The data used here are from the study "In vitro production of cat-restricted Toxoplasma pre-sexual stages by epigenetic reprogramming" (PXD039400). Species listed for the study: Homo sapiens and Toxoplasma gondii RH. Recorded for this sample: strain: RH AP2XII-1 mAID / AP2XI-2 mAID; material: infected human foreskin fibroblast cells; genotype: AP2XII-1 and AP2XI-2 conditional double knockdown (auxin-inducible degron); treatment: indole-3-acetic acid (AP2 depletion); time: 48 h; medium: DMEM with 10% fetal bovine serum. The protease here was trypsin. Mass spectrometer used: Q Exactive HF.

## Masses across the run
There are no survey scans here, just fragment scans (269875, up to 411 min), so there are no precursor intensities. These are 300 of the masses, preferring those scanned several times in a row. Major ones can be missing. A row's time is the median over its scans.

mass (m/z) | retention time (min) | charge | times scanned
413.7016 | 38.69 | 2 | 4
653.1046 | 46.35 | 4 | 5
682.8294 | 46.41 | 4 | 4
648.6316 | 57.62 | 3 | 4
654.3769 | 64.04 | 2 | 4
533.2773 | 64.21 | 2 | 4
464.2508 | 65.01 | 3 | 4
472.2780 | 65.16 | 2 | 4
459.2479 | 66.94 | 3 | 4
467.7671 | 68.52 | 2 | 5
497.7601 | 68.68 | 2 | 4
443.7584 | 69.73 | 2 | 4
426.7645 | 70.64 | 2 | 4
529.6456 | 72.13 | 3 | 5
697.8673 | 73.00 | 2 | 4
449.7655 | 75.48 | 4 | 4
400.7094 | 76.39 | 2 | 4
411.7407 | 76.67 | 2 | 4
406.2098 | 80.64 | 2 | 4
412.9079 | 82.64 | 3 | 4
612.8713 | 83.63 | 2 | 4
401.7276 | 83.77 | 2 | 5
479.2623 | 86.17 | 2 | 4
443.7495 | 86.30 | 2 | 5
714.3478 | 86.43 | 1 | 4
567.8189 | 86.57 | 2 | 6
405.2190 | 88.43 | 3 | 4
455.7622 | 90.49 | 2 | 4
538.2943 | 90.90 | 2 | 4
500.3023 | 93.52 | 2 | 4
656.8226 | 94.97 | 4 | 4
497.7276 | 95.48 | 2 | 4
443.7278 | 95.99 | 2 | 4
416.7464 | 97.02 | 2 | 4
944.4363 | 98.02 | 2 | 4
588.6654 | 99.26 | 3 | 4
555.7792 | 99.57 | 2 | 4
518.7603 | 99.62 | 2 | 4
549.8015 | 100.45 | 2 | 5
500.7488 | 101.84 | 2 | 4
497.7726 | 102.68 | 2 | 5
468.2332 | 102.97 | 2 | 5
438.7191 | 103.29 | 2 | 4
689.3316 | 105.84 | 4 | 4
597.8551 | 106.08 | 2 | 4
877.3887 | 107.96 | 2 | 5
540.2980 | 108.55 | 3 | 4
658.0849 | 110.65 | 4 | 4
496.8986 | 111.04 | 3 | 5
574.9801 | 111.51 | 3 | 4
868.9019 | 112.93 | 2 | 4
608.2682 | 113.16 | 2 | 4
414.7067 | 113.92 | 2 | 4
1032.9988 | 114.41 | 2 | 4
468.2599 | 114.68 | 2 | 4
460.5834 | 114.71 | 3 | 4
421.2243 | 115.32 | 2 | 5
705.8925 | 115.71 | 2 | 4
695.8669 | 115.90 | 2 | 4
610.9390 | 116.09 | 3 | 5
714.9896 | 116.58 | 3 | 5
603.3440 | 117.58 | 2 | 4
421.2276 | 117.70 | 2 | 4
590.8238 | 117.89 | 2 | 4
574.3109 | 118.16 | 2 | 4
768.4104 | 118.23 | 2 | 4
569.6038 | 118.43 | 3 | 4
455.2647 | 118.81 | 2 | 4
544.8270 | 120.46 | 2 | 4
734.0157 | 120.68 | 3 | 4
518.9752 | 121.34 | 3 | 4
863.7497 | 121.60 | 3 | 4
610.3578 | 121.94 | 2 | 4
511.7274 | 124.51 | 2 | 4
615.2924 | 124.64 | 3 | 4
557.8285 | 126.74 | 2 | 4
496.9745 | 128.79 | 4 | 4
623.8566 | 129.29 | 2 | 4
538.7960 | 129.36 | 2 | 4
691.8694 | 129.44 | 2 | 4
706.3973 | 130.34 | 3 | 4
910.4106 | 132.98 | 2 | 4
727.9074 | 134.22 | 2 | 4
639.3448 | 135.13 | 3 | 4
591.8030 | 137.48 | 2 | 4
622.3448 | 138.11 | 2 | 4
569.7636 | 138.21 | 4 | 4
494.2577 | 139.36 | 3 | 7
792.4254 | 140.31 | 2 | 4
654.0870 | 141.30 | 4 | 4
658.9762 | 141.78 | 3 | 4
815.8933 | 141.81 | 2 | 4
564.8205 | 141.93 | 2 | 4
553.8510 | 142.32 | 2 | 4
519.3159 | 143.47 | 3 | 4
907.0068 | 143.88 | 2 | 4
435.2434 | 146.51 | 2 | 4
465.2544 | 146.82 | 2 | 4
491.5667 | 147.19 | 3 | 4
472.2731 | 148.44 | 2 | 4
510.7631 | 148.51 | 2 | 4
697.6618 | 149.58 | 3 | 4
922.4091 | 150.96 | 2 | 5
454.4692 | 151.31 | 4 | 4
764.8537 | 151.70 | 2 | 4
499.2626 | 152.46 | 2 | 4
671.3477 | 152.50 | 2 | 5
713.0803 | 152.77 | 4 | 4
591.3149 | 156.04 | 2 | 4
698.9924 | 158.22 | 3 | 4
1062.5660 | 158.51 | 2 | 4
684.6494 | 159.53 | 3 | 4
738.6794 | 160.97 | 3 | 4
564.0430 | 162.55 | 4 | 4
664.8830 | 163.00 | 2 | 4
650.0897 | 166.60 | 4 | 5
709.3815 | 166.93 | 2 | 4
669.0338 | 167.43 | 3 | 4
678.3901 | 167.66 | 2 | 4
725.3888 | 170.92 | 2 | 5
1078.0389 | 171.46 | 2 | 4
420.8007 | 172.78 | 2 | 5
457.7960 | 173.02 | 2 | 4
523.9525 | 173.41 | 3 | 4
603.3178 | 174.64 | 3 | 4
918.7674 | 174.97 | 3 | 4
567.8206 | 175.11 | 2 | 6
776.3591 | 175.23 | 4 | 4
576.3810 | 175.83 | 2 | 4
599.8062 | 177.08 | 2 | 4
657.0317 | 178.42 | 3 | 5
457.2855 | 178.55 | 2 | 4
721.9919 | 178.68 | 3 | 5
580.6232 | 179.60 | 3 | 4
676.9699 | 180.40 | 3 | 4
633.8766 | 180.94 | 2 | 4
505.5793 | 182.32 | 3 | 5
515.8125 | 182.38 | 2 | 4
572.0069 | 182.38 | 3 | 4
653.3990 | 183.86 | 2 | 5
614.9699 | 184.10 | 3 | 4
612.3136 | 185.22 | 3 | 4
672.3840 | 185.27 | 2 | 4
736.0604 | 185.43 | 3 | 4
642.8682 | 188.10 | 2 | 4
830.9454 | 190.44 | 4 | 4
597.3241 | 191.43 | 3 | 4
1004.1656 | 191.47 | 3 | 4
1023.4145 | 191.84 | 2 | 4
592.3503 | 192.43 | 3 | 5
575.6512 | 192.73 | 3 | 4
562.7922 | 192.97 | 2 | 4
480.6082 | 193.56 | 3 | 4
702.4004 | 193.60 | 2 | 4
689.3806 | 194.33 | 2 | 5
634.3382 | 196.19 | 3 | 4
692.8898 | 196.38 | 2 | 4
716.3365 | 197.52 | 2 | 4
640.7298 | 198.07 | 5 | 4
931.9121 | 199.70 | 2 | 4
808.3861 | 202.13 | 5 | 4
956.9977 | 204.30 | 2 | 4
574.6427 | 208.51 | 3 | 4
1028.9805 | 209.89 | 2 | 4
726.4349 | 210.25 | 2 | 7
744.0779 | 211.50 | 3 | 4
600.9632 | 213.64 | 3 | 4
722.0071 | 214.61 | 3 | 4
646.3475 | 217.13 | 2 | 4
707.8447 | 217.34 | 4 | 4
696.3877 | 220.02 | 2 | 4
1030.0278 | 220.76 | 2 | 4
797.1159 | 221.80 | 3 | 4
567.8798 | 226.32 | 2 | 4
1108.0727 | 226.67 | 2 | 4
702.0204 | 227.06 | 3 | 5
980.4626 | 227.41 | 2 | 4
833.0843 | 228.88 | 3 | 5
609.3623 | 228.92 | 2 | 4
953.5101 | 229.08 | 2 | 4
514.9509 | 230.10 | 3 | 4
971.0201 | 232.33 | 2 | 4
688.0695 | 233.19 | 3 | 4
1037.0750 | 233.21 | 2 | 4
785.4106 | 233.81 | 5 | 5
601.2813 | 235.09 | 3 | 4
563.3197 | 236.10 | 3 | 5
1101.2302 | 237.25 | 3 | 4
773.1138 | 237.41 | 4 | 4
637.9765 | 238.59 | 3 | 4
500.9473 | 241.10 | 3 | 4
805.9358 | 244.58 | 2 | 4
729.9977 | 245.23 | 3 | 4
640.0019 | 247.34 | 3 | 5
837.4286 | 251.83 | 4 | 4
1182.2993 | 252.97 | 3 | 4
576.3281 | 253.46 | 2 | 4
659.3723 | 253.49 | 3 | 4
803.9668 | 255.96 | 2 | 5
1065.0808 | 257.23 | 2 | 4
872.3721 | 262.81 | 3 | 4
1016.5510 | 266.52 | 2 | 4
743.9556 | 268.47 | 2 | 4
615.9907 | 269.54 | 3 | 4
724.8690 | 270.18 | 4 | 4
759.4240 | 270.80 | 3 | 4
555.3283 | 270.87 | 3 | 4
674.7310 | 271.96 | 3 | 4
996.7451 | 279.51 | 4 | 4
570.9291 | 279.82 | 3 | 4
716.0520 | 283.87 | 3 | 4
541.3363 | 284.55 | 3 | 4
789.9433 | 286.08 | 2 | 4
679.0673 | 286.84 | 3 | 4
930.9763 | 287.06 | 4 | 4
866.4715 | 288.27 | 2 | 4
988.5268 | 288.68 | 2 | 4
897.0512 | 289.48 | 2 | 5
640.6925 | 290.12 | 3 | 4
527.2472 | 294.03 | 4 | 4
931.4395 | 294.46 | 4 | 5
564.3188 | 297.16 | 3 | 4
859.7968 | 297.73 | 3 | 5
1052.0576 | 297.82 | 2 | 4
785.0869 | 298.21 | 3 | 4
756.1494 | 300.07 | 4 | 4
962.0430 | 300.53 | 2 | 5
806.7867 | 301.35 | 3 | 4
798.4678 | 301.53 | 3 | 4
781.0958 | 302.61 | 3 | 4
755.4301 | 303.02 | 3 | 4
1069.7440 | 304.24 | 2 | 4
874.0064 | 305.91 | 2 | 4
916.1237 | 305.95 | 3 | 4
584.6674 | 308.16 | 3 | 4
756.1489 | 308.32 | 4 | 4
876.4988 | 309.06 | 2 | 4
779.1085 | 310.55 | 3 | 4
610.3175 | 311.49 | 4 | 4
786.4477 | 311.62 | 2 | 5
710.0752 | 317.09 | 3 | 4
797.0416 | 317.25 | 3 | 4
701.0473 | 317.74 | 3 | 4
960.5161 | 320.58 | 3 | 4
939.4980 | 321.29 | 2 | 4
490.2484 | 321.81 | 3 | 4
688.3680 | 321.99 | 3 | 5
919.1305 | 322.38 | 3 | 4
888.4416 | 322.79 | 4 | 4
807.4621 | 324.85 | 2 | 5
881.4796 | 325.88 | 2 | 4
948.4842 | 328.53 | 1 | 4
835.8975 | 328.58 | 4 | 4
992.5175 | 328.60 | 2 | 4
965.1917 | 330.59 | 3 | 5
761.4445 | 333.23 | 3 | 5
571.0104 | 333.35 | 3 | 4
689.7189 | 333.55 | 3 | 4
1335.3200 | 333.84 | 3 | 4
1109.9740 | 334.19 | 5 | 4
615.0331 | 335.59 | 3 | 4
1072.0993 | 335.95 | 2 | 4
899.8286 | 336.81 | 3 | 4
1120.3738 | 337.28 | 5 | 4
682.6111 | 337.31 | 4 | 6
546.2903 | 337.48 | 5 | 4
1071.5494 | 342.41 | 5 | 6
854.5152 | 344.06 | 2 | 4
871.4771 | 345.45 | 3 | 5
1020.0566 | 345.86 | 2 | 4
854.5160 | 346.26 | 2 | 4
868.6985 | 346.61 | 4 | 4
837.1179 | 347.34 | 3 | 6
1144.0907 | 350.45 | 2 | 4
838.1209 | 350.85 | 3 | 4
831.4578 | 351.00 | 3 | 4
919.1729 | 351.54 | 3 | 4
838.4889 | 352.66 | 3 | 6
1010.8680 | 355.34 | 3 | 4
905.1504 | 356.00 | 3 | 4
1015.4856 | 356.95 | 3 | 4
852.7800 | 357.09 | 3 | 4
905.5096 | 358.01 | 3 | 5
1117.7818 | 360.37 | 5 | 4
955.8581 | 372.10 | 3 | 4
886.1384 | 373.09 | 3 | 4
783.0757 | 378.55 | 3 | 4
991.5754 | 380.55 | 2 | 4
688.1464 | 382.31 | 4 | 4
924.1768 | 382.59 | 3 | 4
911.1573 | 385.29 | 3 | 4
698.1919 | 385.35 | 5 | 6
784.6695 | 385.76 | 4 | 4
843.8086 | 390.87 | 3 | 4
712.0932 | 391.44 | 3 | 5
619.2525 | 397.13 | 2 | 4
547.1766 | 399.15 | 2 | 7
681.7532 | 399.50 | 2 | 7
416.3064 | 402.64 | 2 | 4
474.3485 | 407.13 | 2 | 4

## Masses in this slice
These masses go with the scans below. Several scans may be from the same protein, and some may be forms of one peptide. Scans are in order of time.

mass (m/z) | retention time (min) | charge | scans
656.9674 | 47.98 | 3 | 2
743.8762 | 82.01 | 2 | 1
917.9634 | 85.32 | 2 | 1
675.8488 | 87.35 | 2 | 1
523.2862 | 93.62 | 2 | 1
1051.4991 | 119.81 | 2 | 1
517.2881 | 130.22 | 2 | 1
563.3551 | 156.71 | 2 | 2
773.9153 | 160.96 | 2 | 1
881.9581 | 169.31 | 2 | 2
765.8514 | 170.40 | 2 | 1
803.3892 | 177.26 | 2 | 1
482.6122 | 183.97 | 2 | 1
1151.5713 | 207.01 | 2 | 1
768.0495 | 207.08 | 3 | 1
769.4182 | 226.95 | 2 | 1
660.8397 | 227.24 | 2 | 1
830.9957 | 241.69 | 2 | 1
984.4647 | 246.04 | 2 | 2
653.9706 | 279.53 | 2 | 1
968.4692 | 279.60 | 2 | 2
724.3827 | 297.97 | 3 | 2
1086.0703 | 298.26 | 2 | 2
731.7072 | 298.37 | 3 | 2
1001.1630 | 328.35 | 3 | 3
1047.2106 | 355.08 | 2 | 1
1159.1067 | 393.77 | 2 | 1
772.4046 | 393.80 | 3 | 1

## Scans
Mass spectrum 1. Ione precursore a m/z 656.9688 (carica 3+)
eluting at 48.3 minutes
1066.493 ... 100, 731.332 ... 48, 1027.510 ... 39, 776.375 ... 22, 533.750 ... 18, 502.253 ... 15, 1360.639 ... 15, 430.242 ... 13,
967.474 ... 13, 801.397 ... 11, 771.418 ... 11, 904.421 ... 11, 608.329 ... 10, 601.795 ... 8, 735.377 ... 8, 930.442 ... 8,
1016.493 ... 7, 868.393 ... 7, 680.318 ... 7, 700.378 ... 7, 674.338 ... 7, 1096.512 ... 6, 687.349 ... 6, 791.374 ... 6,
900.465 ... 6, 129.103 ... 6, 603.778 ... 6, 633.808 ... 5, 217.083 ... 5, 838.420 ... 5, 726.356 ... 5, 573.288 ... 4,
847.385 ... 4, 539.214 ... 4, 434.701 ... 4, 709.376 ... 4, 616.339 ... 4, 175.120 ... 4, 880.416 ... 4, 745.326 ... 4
Peptide matches: {"SETAENASLPTHPQDSER": "high"}
From: Rhoptry protein (TGVEG_315940, A0A125YNJ7, Toxoplasma gondii)
Peaks accounted for: y1 = 175.120 | y6 = 731.332 | y7 = 868.393 | y7++ = 434.701 | y9 = 1066.493 | y9++ = 533.750 | y11++ = 633.808 | y13++ = 726.356 | b2 = 217.083

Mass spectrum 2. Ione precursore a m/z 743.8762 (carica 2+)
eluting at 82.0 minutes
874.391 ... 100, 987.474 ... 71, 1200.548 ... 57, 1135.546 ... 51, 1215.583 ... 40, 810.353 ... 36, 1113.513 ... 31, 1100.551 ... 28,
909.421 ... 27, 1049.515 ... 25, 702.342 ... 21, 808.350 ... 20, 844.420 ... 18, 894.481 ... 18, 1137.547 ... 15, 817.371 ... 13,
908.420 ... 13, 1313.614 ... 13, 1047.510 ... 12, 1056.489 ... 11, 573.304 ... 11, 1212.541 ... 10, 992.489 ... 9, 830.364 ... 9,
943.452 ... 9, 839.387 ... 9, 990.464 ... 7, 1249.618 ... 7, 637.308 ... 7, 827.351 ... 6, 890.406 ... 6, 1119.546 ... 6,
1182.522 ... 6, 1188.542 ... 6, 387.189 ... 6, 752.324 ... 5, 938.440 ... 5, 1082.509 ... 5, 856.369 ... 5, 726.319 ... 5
Peptide matches: {"ATVDLLGDEETPAR": "very high"}
From: SWI/SNF complex subunit SWI3 (BN1205_033990, B9QG90, Toxoplasma gondii)
Peaks accounted for: y5 = 573.304 | y6 = 702.342 | y7 = 817.371 | y8 = 874.391 | y9 = 987.474 | y10 = 1100.551 | y11 = 1215.583 | b4 = 387.189 | y8-H2O = 856.369

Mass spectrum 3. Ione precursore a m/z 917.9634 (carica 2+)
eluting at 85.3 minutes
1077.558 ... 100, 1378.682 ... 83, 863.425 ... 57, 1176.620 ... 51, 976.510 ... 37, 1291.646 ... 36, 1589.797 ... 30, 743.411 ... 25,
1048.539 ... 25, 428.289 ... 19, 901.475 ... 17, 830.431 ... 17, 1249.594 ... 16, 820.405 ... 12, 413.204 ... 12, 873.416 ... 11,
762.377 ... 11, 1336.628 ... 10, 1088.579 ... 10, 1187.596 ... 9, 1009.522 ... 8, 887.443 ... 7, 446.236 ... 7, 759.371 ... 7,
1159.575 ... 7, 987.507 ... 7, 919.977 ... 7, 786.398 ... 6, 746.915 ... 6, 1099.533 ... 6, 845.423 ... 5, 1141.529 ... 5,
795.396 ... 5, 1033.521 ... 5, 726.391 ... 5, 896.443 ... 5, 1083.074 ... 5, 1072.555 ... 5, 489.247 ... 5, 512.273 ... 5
Peptide matches: {"LVEGMQQFASPTVNANK with an M+1 precursor": "high"}
From: Uncharacterized protein (BN1205_074520, A0A0F7UWJ6, Toxoplasma gondii)
Peaks accounted for: y4 = 446.236 | y7 = 743.411 | y8 = 830.431 | y9 = 901.475 | y10 = 1048.539 | y11 = 1176.620 | y7-NH3 = 726.391 | y11-NH3 = 1159.575

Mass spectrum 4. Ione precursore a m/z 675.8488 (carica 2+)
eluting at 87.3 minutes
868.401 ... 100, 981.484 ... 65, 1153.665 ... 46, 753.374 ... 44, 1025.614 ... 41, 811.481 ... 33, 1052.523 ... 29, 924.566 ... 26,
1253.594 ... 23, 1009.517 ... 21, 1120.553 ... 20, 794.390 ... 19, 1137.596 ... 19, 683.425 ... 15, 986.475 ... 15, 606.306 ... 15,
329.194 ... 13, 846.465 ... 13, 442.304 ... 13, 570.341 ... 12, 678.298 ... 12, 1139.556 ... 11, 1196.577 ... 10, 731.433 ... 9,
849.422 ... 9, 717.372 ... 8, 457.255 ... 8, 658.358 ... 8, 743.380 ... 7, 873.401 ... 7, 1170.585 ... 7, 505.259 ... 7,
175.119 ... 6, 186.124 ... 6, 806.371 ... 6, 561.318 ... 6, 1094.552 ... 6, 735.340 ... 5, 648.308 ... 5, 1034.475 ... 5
Peptide matches: {"NVQYDLEQTIK": "high"}
From: Uncharacterized protein (BN1205_074520, A0A0F7UWJ6, Toxoplasma gondii)
Peaks accounted for: y6 = 731.433 | y7 = 846.465 | y8 = 1009.517 | y8++ = 505.259 | y9 = 1137.596 | y9-NH3 = 1120.553 | a2 = 186.124

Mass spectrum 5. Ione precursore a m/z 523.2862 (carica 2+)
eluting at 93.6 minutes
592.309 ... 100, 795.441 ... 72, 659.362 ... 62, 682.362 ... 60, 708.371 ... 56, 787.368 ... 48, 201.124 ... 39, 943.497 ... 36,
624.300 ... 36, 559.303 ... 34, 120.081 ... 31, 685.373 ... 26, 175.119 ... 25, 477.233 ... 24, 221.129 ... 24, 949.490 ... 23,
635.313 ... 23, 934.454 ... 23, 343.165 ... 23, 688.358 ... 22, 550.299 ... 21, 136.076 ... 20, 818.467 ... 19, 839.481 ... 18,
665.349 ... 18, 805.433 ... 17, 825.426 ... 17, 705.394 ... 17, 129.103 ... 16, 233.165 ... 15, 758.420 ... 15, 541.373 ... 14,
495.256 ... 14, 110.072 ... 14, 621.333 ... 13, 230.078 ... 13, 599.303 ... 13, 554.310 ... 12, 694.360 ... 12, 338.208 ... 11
Peptide matches: not identified

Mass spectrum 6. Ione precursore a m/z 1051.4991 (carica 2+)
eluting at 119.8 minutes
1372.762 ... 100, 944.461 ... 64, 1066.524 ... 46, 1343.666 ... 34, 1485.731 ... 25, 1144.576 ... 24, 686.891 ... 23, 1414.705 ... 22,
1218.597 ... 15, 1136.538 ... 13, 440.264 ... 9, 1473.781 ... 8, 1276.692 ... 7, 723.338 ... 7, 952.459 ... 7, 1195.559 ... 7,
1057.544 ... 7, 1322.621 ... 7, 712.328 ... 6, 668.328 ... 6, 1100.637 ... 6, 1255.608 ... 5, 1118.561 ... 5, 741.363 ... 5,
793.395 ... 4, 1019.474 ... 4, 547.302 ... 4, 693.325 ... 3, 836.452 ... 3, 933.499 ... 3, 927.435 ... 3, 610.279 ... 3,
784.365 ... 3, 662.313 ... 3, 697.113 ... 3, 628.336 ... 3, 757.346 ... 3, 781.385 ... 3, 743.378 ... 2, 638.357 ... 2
Peptide matches: {"EAGEVEAAAQSLPGQDSVWR with an M+2 precursor": "high"}
From: RAP domain-containing protein (TGVEG_273885, V4ZLX5, Toxoplasma gondii)
Peaks accounted for: y4 = 547.302 | y5 = 662.313 | y8 = 944.461 | y9 = 1057.544 | y10 = 1144.576 | y12 = 1343.666 | y13 = 1414.705 | y14 = 1485.731 | y14++ = 743.378 | b8 = 757.346 | y8-NH3 = 927.435 | y11-NH3 = 1255.608

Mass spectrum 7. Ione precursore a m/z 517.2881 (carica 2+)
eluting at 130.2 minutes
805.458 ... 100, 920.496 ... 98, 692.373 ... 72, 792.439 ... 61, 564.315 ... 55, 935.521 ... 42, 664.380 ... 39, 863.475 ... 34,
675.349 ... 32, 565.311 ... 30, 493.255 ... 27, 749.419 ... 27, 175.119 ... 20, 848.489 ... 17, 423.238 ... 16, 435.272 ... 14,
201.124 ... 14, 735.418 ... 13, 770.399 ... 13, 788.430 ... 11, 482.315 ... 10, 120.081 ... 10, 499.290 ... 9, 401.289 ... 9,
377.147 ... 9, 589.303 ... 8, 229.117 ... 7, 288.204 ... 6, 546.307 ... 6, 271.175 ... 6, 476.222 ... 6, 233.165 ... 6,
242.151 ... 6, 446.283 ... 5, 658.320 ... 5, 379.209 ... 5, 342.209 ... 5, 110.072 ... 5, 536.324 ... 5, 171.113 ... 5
Peptide matches: {"EVLQEFLR": "very high"}
From: RAP domain-containing protein (TGVEG_273885, V4ZLX5, Toxoplasma gondii)
Peaks accounted for: y1 = 175.119 | y2 = 288.204 | y3 = 435.272 | y4 = 564.315 | y5 = 692.373 | y6 = 805.458 | b2 = 229.117 | y2-NH3 = 271.175 | y4-H2O = 546.307 | y5-NH3 = 675.349 | y6-NH3 = 788.430 | a2 = 201.124 | int LQ = 242.151 | imm. F = 120.081

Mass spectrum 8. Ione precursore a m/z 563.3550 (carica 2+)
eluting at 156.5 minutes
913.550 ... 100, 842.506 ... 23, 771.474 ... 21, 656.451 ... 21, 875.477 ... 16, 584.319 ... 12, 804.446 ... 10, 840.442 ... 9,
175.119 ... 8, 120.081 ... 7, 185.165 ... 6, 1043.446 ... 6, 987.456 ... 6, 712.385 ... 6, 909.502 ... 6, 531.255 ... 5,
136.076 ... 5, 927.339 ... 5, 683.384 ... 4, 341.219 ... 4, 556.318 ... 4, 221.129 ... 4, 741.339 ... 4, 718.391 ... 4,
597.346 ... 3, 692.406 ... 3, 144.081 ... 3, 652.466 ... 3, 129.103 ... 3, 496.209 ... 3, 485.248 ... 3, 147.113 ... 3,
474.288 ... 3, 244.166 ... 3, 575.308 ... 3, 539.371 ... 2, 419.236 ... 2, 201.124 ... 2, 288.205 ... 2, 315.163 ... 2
Peptide matches: {"VIAADAALLLR": "very high"}
From: SWI/SNF complex subunit SWI3 (BN1205_033990, B9QG90, Toxoplasma gondii)
Peaks accounted for: y1 = 175.119 | y2 = 288.205 | y6 = 656.451 | y7 = 771.474 | y8 = 842.506 | y9 = 913.550 | a2 = 185.165

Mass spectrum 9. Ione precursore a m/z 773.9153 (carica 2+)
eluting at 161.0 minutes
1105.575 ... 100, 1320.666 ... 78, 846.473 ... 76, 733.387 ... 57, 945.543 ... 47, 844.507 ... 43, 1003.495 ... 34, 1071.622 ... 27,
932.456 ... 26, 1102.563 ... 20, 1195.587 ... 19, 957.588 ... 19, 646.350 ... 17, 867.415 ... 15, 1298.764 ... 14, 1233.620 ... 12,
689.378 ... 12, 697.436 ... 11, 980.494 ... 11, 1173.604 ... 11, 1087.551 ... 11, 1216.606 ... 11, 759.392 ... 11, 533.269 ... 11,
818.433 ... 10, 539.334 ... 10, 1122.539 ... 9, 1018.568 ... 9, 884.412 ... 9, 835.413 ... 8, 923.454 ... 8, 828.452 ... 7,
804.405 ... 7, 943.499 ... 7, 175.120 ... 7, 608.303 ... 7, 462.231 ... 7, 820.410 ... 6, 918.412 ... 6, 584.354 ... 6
Peptide matches: {"LLSQC[Carbamidomethyl]VLSLASAER": "very high"}
From: RAP domain-containing protein (TGVEG_273885, V4ZLX5, Toxoplasma gondii)
Peaks accounted for: y1 = 175.120 | y4 = 462.231 | y5 = 533.269 | y6 = 646.350 | y7 = 733.387 | y8 = 846.473 | y9 = 945.543 | y10 = 1105.575 | y11 = 1233.620 | y12 = 1320.666 | y8-H2O = 828.452 | y10-H2O = 1087.551 | y11-NH3 = 1216.606 | y11-H2O++ = 608.303
Likely interfering peptide: DSSGQNLFINVVPR, charge 2, m/z 773.41; its peaks: y5 = 584.354 | y6 = 697.436 | y7 = 844.507 | y8 = 957.588

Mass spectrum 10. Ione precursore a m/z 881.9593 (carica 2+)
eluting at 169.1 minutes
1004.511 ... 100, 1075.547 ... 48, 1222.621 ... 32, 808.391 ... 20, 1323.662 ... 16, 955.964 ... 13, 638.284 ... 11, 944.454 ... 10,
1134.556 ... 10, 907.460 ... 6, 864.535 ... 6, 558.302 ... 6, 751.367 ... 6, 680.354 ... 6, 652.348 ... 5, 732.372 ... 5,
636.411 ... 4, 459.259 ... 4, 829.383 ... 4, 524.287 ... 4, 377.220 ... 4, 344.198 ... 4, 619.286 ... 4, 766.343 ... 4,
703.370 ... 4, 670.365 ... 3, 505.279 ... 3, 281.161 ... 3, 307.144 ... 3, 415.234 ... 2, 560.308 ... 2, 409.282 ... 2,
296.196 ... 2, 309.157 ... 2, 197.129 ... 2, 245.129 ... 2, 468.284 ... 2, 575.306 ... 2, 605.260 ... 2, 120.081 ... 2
Peptide matches: unknown

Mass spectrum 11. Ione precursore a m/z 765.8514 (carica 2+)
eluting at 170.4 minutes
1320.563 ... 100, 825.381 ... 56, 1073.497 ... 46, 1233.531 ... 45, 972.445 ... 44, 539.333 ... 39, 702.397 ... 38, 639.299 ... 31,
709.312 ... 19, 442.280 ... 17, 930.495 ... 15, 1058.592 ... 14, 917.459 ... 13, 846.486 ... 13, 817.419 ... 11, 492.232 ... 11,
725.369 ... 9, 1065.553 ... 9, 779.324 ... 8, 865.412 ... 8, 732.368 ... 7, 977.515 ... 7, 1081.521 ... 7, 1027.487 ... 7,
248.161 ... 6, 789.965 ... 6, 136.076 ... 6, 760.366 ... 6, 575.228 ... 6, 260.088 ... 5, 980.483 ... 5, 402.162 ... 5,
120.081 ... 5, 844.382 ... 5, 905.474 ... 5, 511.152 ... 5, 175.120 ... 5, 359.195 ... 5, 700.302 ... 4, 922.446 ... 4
Peptide matches: {"LPSC[Carbamidomethyl]TFWFDETK": "very high"}
From: SWI/SNF complex subunit SWI3 (BN1205_033990, B9QG90, Toxoplasma gondii)
Peaks accounted for: y2 = 248.161 | y4 = 492.232 | y5 = 639.299 | y6 = 825.381 | y7 = 972.445 | y8 = 1073.497 | y9 = 1233.531 | y10 = 1320.563 | y11++ = 709.312 | y3-H2O = 359.195 | y11-H2O++ = 700.302 | int PSC[Carbamidomethyl]TFW = 779.324 | imm. F = 120.081

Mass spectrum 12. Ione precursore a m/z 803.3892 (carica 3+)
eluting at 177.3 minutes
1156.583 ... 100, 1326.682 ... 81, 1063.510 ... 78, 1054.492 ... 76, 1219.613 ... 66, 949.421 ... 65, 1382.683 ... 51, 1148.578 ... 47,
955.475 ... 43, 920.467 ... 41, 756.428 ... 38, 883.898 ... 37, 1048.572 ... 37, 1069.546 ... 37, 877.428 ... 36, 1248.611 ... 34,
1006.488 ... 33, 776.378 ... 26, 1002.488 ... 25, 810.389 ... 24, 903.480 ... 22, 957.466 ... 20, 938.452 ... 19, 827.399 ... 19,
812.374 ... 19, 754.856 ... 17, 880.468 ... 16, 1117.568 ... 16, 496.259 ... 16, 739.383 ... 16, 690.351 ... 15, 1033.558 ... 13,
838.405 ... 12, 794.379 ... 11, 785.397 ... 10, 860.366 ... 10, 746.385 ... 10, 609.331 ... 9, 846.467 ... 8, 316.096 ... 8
Peptide matches: {"VSLPLMGSDGSDGKWTLEETER with an M+1 precursor": "high"}
From: SWI/SNF complex subunit SWI3 (BN1205_033990, B9QG90, Toxoplasma gondii)
Peaks accounted for: y6 = 776.378 | y7 = 877.428 | y8 = 1063.510 | y10 = 1248.611 | y16++ = 883.898 | y17++ = 949.421 | y19++ = 1054.492 | b10 = 957.466

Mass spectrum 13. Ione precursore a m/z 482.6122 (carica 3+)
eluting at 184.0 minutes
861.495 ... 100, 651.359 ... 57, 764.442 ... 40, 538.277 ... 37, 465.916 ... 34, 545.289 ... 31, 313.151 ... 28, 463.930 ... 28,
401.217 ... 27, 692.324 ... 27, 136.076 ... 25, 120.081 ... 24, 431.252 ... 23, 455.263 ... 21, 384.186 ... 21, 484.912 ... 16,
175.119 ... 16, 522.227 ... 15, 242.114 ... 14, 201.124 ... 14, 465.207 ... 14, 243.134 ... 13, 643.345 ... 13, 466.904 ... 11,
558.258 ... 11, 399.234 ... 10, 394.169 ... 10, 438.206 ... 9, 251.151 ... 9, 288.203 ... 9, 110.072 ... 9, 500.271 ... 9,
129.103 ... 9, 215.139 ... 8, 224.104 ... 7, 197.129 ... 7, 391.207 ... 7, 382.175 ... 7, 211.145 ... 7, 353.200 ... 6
Peptide matches: no peptide assigned
Part of the spectrum fits: EVLELPLLHPER, charge 3, m/z 482.28; its peaks: y1 = 175.119 | y3 = 401.217 | y4 = 538.277 | y5 = 651.359 | y6 = 764.442 | y7 = 861.495

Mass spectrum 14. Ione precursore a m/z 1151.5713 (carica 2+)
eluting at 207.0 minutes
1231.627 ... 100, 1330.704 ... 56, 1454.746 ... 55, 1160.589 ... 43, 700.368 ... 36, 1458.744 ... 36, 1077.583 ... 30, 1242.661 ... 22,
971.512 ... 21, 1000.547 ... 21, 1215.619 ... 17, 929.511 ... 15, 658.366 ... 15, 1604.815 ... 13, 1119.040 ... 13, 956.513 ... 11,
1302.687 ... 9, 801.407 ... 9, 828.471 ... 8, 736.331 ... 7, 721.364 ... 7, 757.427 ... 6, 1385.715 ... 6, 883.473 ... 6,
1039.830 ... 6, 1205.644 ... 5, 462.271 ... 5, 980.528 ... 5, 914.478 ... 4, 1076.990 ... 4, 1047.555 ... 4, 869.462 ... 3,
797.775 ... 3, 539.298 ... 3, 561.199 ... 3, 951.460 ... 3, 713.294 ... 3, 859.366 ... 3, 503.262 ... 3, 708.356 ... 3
Peptide matches: {"GLIGDC[Carbamidomethyl]DLQVAC[Carbamidomethyl]ATAVAAGAAAAR": "high"}
From: SWI/SNF complex subunit SWI3 (BN1205_033990, B9QG90, Toxoplasma gondii)
Peaks accounted for: y8 = 658.366 | y9 = 757.427 | y10 = 828.471 | y11 = 929.511 | y12 = 1000.547 | y13 = 1160.589 | y14 = 1231.627 | y15 = 1330.704 | y16 = 1458.744 | y16-NH3++ = 721.364 | b7-H2O = 713.294

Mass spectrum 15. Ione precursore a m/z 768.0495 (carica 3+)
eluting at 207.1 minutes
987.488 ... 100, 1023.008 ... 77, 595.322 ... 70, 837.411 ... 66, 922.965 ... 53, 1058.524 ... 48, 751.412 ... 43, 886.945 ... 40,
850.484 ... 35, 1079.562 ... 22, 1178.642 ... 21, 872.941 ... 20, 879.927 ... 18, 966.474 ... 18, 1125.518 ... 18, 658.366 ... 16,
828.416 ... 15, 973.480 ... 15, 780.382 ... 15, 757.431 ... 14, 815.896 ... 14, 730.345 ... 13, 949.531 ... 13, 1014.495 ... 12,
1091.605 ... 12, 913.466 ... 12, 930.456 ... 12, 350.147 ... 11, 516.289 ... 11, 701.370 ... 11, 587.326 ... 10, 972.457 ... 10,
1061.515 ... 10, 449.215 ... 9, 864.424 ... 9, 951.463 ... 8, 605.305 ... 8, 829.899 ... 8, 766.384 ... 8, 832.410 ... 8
Peptide matches: {"GLIGDC[Carbamidomethyl]DLQVAC[Carbamidomethyl]ATAVAAGAAAAR": "low"}
From: SWI/SNF complex subunit SWI3 (BN1205_033990, B9QG90, Toxoplasma gondii), if the peptide is right
Peaks accounted for: y6 = 516.289 | y7 = 587.326 | y8 = 658.366 | y9 = 757.431 | b9 = 972.457 | b11-NH3 = 1125.518
Likely interfering peptide: LTTAEIEHALVQHDDVAEAAVVGVPHDVK, charge 4, m/z 766.65; its peaks: y5 = 595.322 | y7 = 751.412 | y8 = 850.484 | b11 = 1178.642

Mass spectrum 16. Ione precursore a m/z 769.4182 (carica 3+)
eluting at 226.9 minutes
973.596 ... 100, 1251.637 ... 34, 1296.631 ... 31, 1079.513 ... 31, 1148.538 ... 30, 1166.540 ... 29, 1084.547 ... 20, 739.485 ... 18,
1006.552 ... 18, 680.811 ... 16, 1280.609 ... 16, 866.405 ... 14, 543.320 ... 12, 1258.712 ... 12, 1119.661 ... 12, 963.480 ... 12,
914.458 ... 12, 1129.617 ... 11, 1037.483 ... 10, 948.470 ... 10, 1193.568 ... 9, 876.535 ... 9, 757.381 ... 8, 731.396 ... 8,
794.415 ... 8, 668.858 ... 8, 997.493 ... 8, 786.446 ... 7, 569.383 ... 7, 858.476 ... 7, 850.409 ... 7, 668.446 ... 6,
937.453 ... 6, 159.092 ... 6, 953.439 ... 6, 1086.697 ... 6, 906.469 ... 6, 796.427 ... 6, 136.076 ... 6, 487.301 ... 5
Peptide matches: no peptide assigned
Part of the spectrum fits: AAASPPRDPTDSLPEAAGLGDIPHAVLPLAR, charge 4, m/z 769.66; its peaks: y6 = 668.446 | y7 = 739.485 | y9 = 973.596 | b11 = 1079.513 | b12 = 1166.540

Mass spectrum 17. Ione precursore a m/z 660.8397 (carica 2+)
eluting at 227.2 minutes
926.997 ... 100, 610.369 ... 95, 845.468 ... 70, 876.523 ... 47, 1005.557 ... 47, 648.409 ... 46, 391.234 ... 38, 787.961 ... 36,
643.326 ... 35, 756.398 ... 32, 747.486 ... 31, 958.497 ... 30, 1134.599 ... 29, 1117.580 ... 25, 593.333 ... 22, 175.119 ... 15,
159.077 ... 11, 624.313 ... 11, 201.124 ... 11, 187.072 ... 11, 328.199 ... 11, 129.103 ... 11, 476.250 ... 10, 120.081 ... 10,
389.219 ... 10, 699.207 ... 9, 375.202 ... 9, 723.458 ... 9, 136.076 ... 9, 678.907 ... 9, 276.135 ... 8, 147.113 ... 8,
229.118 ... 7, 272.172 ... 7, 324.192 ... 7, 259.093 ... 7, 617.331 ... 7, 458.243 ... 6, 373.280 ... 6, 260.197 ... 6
Peptide matches: {"DAEEEVFQLLK": "very high"}
From: RAP domain-containing protein (TGVEG_273885, V4ZLX5, Toxoplasma gondii)
Peaks accounted for: y1 = 147.113 | y2 = 260.197 | y3 = 373.280 | y5 = 648.409 | y6 = 747.486 | y7 = 876.523 | y8 = 1005.557 | y9 = 1134.599 | b2 = 187.072 | y1-H2O = 129.103 | y9-NH3 = 1117.580 | a2 = 159.077 | int VFQ = 375.202 | int FQL = 389.219 | imm. F = 120.081

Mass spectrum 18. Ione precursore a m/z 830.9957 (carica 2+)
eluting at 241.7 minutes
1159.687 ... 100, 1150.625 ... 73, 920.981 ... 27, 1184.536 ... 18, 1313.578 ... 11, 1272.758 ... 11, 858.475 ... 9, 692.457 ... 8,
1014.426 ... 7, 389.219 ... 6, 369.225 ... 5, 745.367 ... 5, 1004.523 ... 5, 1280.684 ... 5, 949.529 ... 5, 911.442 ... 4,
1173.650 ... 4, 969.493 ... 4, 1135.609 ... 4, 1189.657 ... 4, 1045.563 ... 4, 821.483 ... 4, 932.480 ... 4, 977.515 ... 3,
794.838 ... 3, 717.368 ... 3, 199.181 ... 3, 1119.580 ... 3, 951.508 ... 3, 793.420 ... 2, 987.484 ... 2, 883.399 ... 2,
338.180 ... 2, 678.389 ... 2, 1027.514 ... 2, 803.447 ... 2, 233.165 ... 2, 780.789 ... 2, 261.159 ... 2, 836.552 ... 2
Peptide matches: {"FIQLPIQEPLLPPR": "very high"}
From: SWI/SNF complex subunit SWI3 (BN1205_033990, B9QG90, Toxoplasma gondii)
Peaks accounted for: y3 = 369.225 | y6 = 692.457 | y7 = 821.483 | y8 = 949.529 | y10 = 1159.687 | y11 = 1272.758 | b2 = 261.159 | b3 = 389.219 | a2 = 233.165

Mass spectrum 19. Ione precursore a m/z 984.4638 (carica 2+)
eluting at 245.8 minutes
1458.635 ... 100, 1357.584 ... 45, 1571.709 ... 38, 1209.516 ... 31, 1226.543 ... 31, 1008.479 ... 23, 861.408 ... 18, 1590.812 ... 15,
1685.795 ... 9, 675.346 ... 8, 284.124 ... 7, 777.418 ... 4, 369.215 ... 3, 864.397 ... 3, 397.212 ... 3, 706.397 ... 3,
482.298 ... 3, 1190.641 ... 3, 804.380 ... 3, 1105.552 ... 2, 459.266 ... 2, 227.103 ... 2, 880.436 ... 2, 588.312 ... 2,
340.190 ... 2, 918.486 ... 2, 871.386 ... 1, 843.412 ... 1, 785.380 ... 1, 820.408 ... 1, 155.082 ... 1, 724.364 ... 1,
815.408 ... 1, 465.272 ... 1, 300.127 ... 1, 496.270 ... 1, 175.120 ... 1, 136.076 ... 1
Peptide matches: {"GPELLTMW[Dioxidation]FGESEANVR": "high"}
From: Transitional endoplasmic reticulum ATPase (VCP, P55072, Homo sapiens)
Peaks accounted for: y1 = 175.120 | y4 = 459.266 | y5 = 588.312 | y6 = 675.346 | y7 = 804.380 | y8 = 861.408 | y9 = 1008.479 | y10 = 1226.543 | y11 = 1357.584 | y12 = 1458.635 | y13 = 1571.709 | b2 = 155.082 | b3 = 284.124 | b4 = 397.212 | y10-NH3 = 1209.516 | b7-H2O = 724.364 | a4 = 369.215 | int PE = 227.103 | int PEL = 340.190

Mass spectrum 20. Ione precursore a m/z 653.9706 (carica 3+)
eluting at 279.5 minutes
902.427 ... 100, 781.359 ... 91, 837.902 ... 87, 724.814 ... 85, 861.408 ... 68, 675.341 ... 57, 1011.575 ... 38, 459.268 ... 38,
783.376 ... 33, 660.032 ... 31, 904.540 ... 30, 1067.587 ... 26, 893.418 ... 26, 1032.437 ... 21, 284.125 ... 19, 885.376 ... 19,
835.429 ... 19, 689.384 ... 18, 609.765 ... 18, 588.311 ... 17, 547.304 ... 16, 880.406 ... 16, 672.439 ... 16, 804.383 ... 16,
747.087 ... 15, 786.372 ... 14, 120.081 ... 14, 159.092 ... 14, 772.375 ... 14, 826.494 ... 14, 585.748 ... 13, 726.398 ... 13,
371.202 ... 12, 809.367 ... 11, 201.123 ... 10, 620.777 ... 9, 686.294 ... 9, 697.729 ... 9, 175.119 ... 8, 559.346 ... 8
Compared with scan 19, the neutral mass is about 8.02 Da lighter. Recurring here: scan 19's b3, y1, y4, y5 and y6.
Peptide matches: {"GPELLTMWFGESEANVR plus an aluminium ion in place of three protons (+23.958 Da), site not determined": "high"}
From: Transitional endoplasmic reticulum ATPase (VCP, P55072, Homo sapiens)
Peaks accounted for: y1 = 175.119 | y4 = 459.268 | y5 = 588.311 | y6 = 675.341 | y8 = 885.376 | y9 = 1032.437 | y10++ = 609.765 | b3 = 284.125 | y3-NH3 = 371.202 | imm. F = 120.081 | imm. W = 159.092

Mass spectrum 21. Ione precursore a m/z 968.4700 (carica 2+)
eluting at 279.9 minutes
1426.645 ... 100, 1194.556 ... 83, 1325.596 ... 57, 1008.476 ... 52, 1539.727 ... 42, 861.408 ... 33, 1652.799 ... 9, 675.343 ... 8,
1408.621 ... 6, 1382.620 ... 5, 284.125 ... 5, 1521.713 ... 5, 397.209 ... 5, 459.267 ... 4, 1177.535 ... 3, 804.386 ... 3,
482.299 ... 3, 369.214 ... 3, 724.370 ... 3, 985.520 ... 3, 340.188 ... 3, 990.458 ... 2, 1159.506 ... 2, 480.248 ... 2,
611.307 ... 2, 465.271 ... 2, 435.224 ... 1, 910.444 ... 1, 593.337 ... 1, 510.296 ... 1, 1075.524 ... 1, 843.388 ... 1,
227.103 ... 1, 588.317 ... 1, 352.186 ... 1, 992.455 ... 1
Against scan 20, this peptide measures about 23.96 Da lighter. The peaks in common include that scan's b3, y4, y5 and y6. Shifted by that mass: scan 20's y8 to 861.408, y9 to 1008.476.
Peptide matches: {"GPELLTMWFGESEANVR": "very high"}
From: Transitional endoplasmic reticulum ATPase (VCP, P55072, Homo sapiens)
Peaks accounted for: y4 = 459.267 | y5 = 588.317 | y6 = 675.343 | y7 = 804.386 | y8 = 861.408 | y9 = 1008.476 | y10 = 1194.556 | y11 = 1325.596 | y12 = 1426.645 | y13 = 1539.727 | y14 = 1652.799 | b3 = 284.125 | b4 = 397.209 | b5 = 510.296 | b9 = 1075.524 | y9-H2O = 990.458 | y10-NH3 = 1177.535 | y13-H2O = 1521.713 | b6-H2O = 593.337 | b7-H2O = 724.370 | b8-H2O = 910.444 | a4 = 369.214 | a5 = 482.299 | int PE = 227.103 | int PEL = 340.188

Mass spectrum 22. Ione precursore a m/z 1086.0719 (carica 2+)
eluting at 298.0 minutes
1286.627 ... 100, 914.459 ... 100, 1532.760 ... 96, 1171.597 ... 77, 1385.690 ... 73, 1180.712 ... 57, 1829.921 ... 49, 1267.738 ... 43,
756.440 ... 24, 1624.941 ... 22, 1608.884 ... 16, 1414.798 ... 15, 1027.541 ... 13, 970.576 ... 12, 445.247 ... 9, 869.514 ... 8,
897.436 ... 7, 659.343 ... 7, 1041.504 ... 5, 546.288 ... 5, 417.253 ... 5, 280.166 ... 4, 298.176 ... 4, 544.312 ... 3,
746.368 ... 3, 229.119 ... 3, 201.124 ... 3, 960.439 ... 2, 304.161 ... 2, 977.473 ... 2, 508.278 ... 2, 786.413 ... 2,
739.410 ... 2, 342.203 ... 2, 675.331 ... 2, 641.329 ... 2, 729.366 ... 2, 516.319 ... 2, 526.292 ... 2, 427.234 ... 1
Peptide matches: {"DLLPSLFVDSGLPAAELEER": "very high"}
From: SWI/SNF complex subunit SWI3 (BN1205_033990, B9QG90, Toxoplasma gondii)
Peaks accounted for: y2 = 304.161 | y4 = 546.288 | y5 = 675.331 | y6 = 746.368 | y8 = 914.459 | y9 = 1027.541 | y11 = 1171.597 | y12 = 1286.627 | y13 = 1385.690 | y14 = 1532.760 | y17 = 1829.921 | b2 = 229.119 | b3 = 342.203 | b5 = 526.292 | y8-NH3 = 897.436 | b5-H2O = 508.278 | a2 = 201.124 | int LPS-H2O = 280.166 | int LPS = 298.176 | int PSLF = 445.247 | int PSLFV = 544.312 | int PSLFVD = 659.343

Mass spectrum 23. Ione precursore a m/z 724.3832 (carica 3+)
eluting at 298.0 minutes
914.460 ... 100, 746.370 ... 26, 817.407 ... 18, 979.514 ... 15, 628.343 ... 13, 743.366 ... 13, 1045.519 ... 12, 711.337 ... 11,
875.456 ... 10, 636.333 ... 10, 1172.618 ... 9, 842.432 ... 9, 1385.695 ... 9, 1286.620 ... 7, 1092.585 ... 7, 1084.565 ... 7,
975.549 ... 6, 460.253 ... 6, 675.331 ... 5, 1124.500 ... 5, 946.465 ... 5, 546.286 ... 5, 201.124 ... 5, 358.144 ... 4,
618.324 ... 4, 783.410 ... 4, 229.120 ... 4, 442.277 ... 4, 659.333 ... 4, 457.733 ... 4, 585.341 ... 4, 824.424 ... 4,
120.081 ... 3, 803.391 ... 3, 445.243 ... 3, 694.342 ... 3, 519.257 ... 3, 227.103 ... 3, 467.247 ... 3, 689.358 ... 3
Same neutral mass as scan 22, in a different charge state and at about the same time. Recurring here: scan 22's b2, y4, y5, y6, y8, y12 and y13.
Peptide matches: {"DLLPSLFVDSGLPAAELEER": "high"}
From: SWI/SNF complex subunit SWI3 (BN1205_033990, B9QG90, Toxoplasma gondii)
Peaks accounted for: y4 = 546.286 | y5 = 675.331 | y6 = 746.370 | y7 = 817.407 | y8 = 914.460 | y8++ = 457.733 | y10 = 1084.565 | y12 = 1286.620 | y13 = 1385.695 | b2 = 229.120 | a2 = 201.124 | int PSLF = 445.243 | imm. F = 120.081

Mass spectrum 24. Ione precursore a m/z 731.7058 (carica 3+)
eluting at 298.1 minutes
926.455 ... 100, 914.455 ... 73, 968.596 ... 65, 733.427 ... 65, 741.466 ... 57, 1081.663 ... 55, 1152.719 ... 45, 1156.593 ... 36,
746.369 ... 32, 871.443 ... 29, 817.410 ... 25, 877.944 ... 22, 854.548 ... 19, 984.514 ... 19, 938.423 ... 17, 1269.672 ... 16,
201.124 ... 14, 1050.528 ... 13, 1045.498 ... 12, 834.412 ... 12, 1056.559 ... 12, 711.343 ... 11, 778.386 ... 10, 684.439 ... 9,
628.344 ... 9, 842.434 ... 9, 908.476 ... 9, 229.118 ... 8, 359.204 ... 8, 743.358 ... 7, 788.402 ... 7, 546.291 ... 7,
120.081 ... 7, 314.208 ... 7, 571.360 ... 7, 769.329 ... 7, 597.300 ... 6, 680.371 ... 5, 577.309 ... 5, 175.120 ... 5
Peptide matches: {"DLLPSLFVDSGLPAAELEER with a sodium ion in place of a proton (+21.982 Da) (unlocalised)": "low"}
From: SWI/SNF complex subunit SWI3 (BN1205_033990, B9QG90, Toxoplasma gondii), if the peptide is right
Peaks accounted for: y1 = 175.120 | y4 = 546.291 | y6 = 746.369 | y7 = 817.410 | y8 = 914.455 | y15++ = 834.412 | y16++ = 877.944 | y17++ = 926.455 | b2 = 229.118 | a2 = 201.124 | a3 = 314.208 | imm. F = 120.081

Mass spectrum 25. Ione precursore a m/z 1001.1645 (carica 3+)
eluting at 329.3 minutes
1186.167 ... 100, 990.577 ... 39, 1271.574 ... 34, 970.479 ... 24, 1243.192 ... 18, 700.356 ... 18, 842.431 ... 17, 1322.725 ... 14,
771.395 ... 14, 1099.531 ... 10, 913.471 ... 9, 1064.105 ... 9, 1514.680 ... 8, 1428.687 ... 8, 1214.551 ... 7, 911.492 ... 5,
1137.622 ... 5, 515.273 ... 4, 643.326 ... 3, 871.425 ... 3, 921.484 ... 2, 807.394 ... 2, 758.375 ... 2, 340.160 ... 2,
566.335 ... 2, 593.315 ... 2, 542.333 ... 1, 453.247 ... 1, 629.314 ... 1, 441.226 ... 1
Peptide matches: {"GEYPNQLLSALTSLSGVGDEGAAAGGAGPWR": "high"}
From: SWI/SNF complex subunit SWI3 (BN1205_033990, B9QG90, Toxoplasma gondii)
Peaks accounted for: y4 = 515.273 | y6 = 643.326 | y7 = 700.356 | y8 = 771.395 | y9 = 842.431 | y10 = 913.471 | y11 = 970.479 | y12 = 1099.531 | y13 = 1214.551 | y14 = 1271.574 | y17 = 1514.680 | y3-NH3 = 441.226 | int PNQ = 340.160 | int PNQL = 453.247

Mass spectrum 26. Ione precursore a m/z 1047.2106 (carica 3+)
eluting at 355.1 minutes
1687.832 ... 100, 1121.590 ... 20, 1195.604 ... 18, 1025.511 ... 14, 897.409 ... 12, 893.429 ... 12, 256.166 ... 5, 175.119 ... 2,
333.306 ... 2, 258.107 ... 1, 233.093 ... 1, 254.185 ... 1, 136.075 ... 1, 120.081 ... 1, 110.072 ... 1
Peptide matches: unidentified

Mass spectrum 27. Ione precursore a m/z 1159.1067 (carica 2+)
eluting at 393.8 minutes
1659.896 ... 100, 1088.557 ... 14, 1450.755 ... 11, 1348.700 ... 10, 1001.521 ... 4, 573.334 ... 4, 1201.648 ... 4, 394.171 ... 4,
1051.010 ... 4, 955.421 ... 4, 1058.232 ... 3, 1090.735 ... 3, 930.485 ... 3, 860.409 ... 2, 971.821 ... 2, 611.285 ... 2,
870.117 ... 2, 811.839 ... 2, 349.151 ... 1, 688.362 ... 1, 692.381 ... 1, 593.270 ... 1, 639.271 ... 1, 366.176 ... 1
Peptide matches: {"EPANPFPLTFLSALEDVVAER with an M+2 precursor": "high"}
From: RAP domain-containing protein (TGVEG_273885, V4ZLX5, Toxoplasma gondii)
Peaks accounted for: y5 = 573.334 | y6 = 688.362 | y8 = 930.485 | y9 = 1001.521 | y10 = 1088.557 | y11 = 1201.648 | y12 = 1348.700 | y15 = 1659.896 | b4-H2O = 394.171 | b6-NH3 = 639.271

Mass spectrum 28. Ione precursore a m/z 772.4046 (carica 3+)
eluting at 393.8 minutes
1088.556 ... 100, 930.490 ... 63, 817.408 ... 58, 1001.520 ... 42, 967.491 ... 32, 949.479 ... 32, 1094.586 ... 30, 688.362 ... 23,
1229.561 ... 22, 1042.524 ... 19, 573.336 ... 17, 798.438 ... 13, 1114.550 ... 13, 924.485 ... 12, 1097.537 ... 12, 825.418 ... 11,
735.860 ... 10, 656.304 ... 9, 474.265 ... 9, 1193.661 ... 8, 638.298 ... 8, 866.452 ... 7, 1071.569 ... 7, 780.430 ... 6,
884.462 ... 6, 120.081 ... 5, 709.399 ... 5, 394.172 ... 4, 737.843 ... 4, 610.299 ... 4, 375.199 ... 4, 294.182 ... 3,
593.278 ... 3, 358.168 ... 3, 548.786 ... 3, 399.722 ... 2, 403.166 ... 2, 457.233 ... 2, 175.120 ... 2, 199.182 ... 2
Peptide matches: {"EPANPFPLTFLSALEDVVAER": "very high"}
From: RAP domain-containing protein (TGVEG_273885, V4ZLX5, Toxoplasma gondii)
Peaks accounted for: y1 = 175.120 | y3 = 375.199 | y4 = 474.265 | y5 = 573.336 | y6 = 688.362 | y7 = 817.408 | y8 = 930.490 | y9 = 1001.520 | y10 = 1088.556 | b6 = 656.304 | b8 = 866.452 | b9 = 967.491 | b10 = 1114.550 | y3-NH3 = 358.168 | b4-H2O = 394.172 | b6-H2O = 638.298 | b9-H2O = 949.479 | b10-NH3 = 1097.537 | int LEDV = 457.233 | imm. F = 120.081

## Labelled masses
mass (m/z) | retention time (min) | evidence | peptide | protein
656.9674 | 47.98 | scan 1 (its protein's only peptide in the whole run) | SETAENASLPTHPQDSER | Rhoptry protein (A0A125YNJ7) (rests on one peptide)
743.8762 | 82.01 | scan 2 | ATVDLLGDEETPAR | SWI/SNF complex subunit SWI3 (B9QG90)
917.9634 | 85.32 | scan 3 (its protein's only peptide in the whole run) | LVEGMQQFASPTVNANK with an M+1 precursor | Uncharacterized protein (A0A0F7UWJ6) (rests on one peptide)
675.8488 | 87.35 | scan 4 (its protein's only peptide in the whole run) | NVQYDLEQTIK | Uncharacterized protein (A0A0F7UWJ6) (rests on one peptide)
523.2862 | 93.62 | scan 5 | no label | -
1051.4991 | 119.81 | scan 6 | EAGEVEAAAQSLPGQDSVWR with an M+2 precursor | RAP domain-containing protein (V4ZLX5)
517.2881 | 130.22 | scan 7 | EVLQEFLR | RAP domain-containing protein (V4ZLX5)
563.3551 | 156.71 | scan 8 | VIAADAALLLR | SWI/SNF complex subunit SWI3 (B9QG90)
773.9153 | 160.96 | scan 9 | LLSQC[Carbamidomethyl]VLSLASAER | RAP domain-containing protein (V4ZLX5)
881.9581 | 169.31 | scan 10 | no label | -
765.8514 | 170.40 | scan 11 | LPSC[Carbamidomethyl]TFWFDETK | SWI/SNF complex subunit SWI3 (B9QG90)
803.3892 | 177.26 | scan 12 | VSLPLMGSDGSDGKWTLEETER with an M+1 precursor | SWI/SNF complex subunit SWI3 (B9QG90)
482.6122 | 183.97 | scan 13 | no label | -
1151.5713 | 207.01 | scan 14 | GLIGDC[Carbamidomethyl]DLQVAC[Carbamidomethyl]ATAVAAGAAAAR | SWI/SNF complex subunit SWI3 (B9QG90)
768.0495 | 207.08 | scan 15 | GLIGDC[Carbamidomethyl]DLQVAC[Carbamidomethyl]ATAVAAGAAAAR (uncertain) | SWI/SNF complex subunit SWI3 (B9QG90), if the peptide is right
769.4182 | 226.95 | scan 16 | no label | -
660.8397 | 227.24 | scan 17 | DAEEEVFQLLK | RAP domain-containing protein (V4ZLX5)
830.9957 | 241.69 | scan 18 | FIQLPIQEPLLPPR | SWI/SNF complex subunit SWI3 (B9QG90)
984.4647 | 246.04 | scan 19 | GPELLTMW[Dioxidation]FGESEANVR | VCP
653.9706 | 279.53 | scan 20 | GPELLTMWFGESEANVR, carrying an aluminium ion in place of three protons (+23.958 Da) at an undetermined site | VCP
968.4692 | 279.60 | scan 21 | GPELLTMWFGESEANVR | VCP
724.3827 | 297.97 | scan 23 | DLLPSLFVDSGLPAAELEER | SWI/SNF complex subunit SWI3 (B9QG90)
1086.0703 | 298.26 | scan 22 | DLLPSLFVDSGLPAAELEER | SWI/SNF complex subunit SWI3 (B9QG90)
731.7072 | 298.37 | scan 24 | DLLPSLFVDSGLPAAELEER, carrying a sodium ion in place of a proton (+21.982 Da) at an undetermined site (only a guess) | SWI/SNF complex subunit SWI3 (B9QG90), if the peptide is right
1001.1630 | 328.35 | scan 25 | GEYPNQLLSALTSLSGVGDEGAAAGGAGPWR | SWI/SNF complex subunit SWI3 (B9QG90)
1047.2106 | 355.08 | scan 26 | no label | -
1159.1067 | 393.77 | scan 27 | EPANPFPLTFLSALEDVVAER with an M+2 precursor | RAP domain-containing protein (V4ZLX5)
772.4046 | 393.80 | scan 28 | EPANPFPLTFLSALEDVVAER | RAP domain-containing protein (V4ZLX5)

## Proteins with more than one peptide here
- Scans 2, 8, 11, 12, 14, 18, 22, 23 and 25: 8 peptides of SWI/SNF complex subunit SWI3 (BN1205_033990, B9QG90, Toxoplasma gondii). These scans cover residues 268-279, 286-305, 333-343, 395-425, 480-501, 533-546, 588-601 and 681-704 of its 780 residues. Scans 15 and 24 may belong here too.
- Scans 3 and 4: 2 peptides of Uncharacterized protein (BN1205_074520, A0A0F7UWJ6, Toxoplasma gondii). These scans cover residues 314-324 and 818-834 of its 976 residues.
- Scans 6, 7, 9, 17, 27 and 28: 5 peptides of RAP domain-containing protein (TGVEG_273885, V4ZLX5, Toxoplasma gondii). These scans cover residues 253-272, 366-373, 524-544, 576-589 and 669-679 of its 825 residues.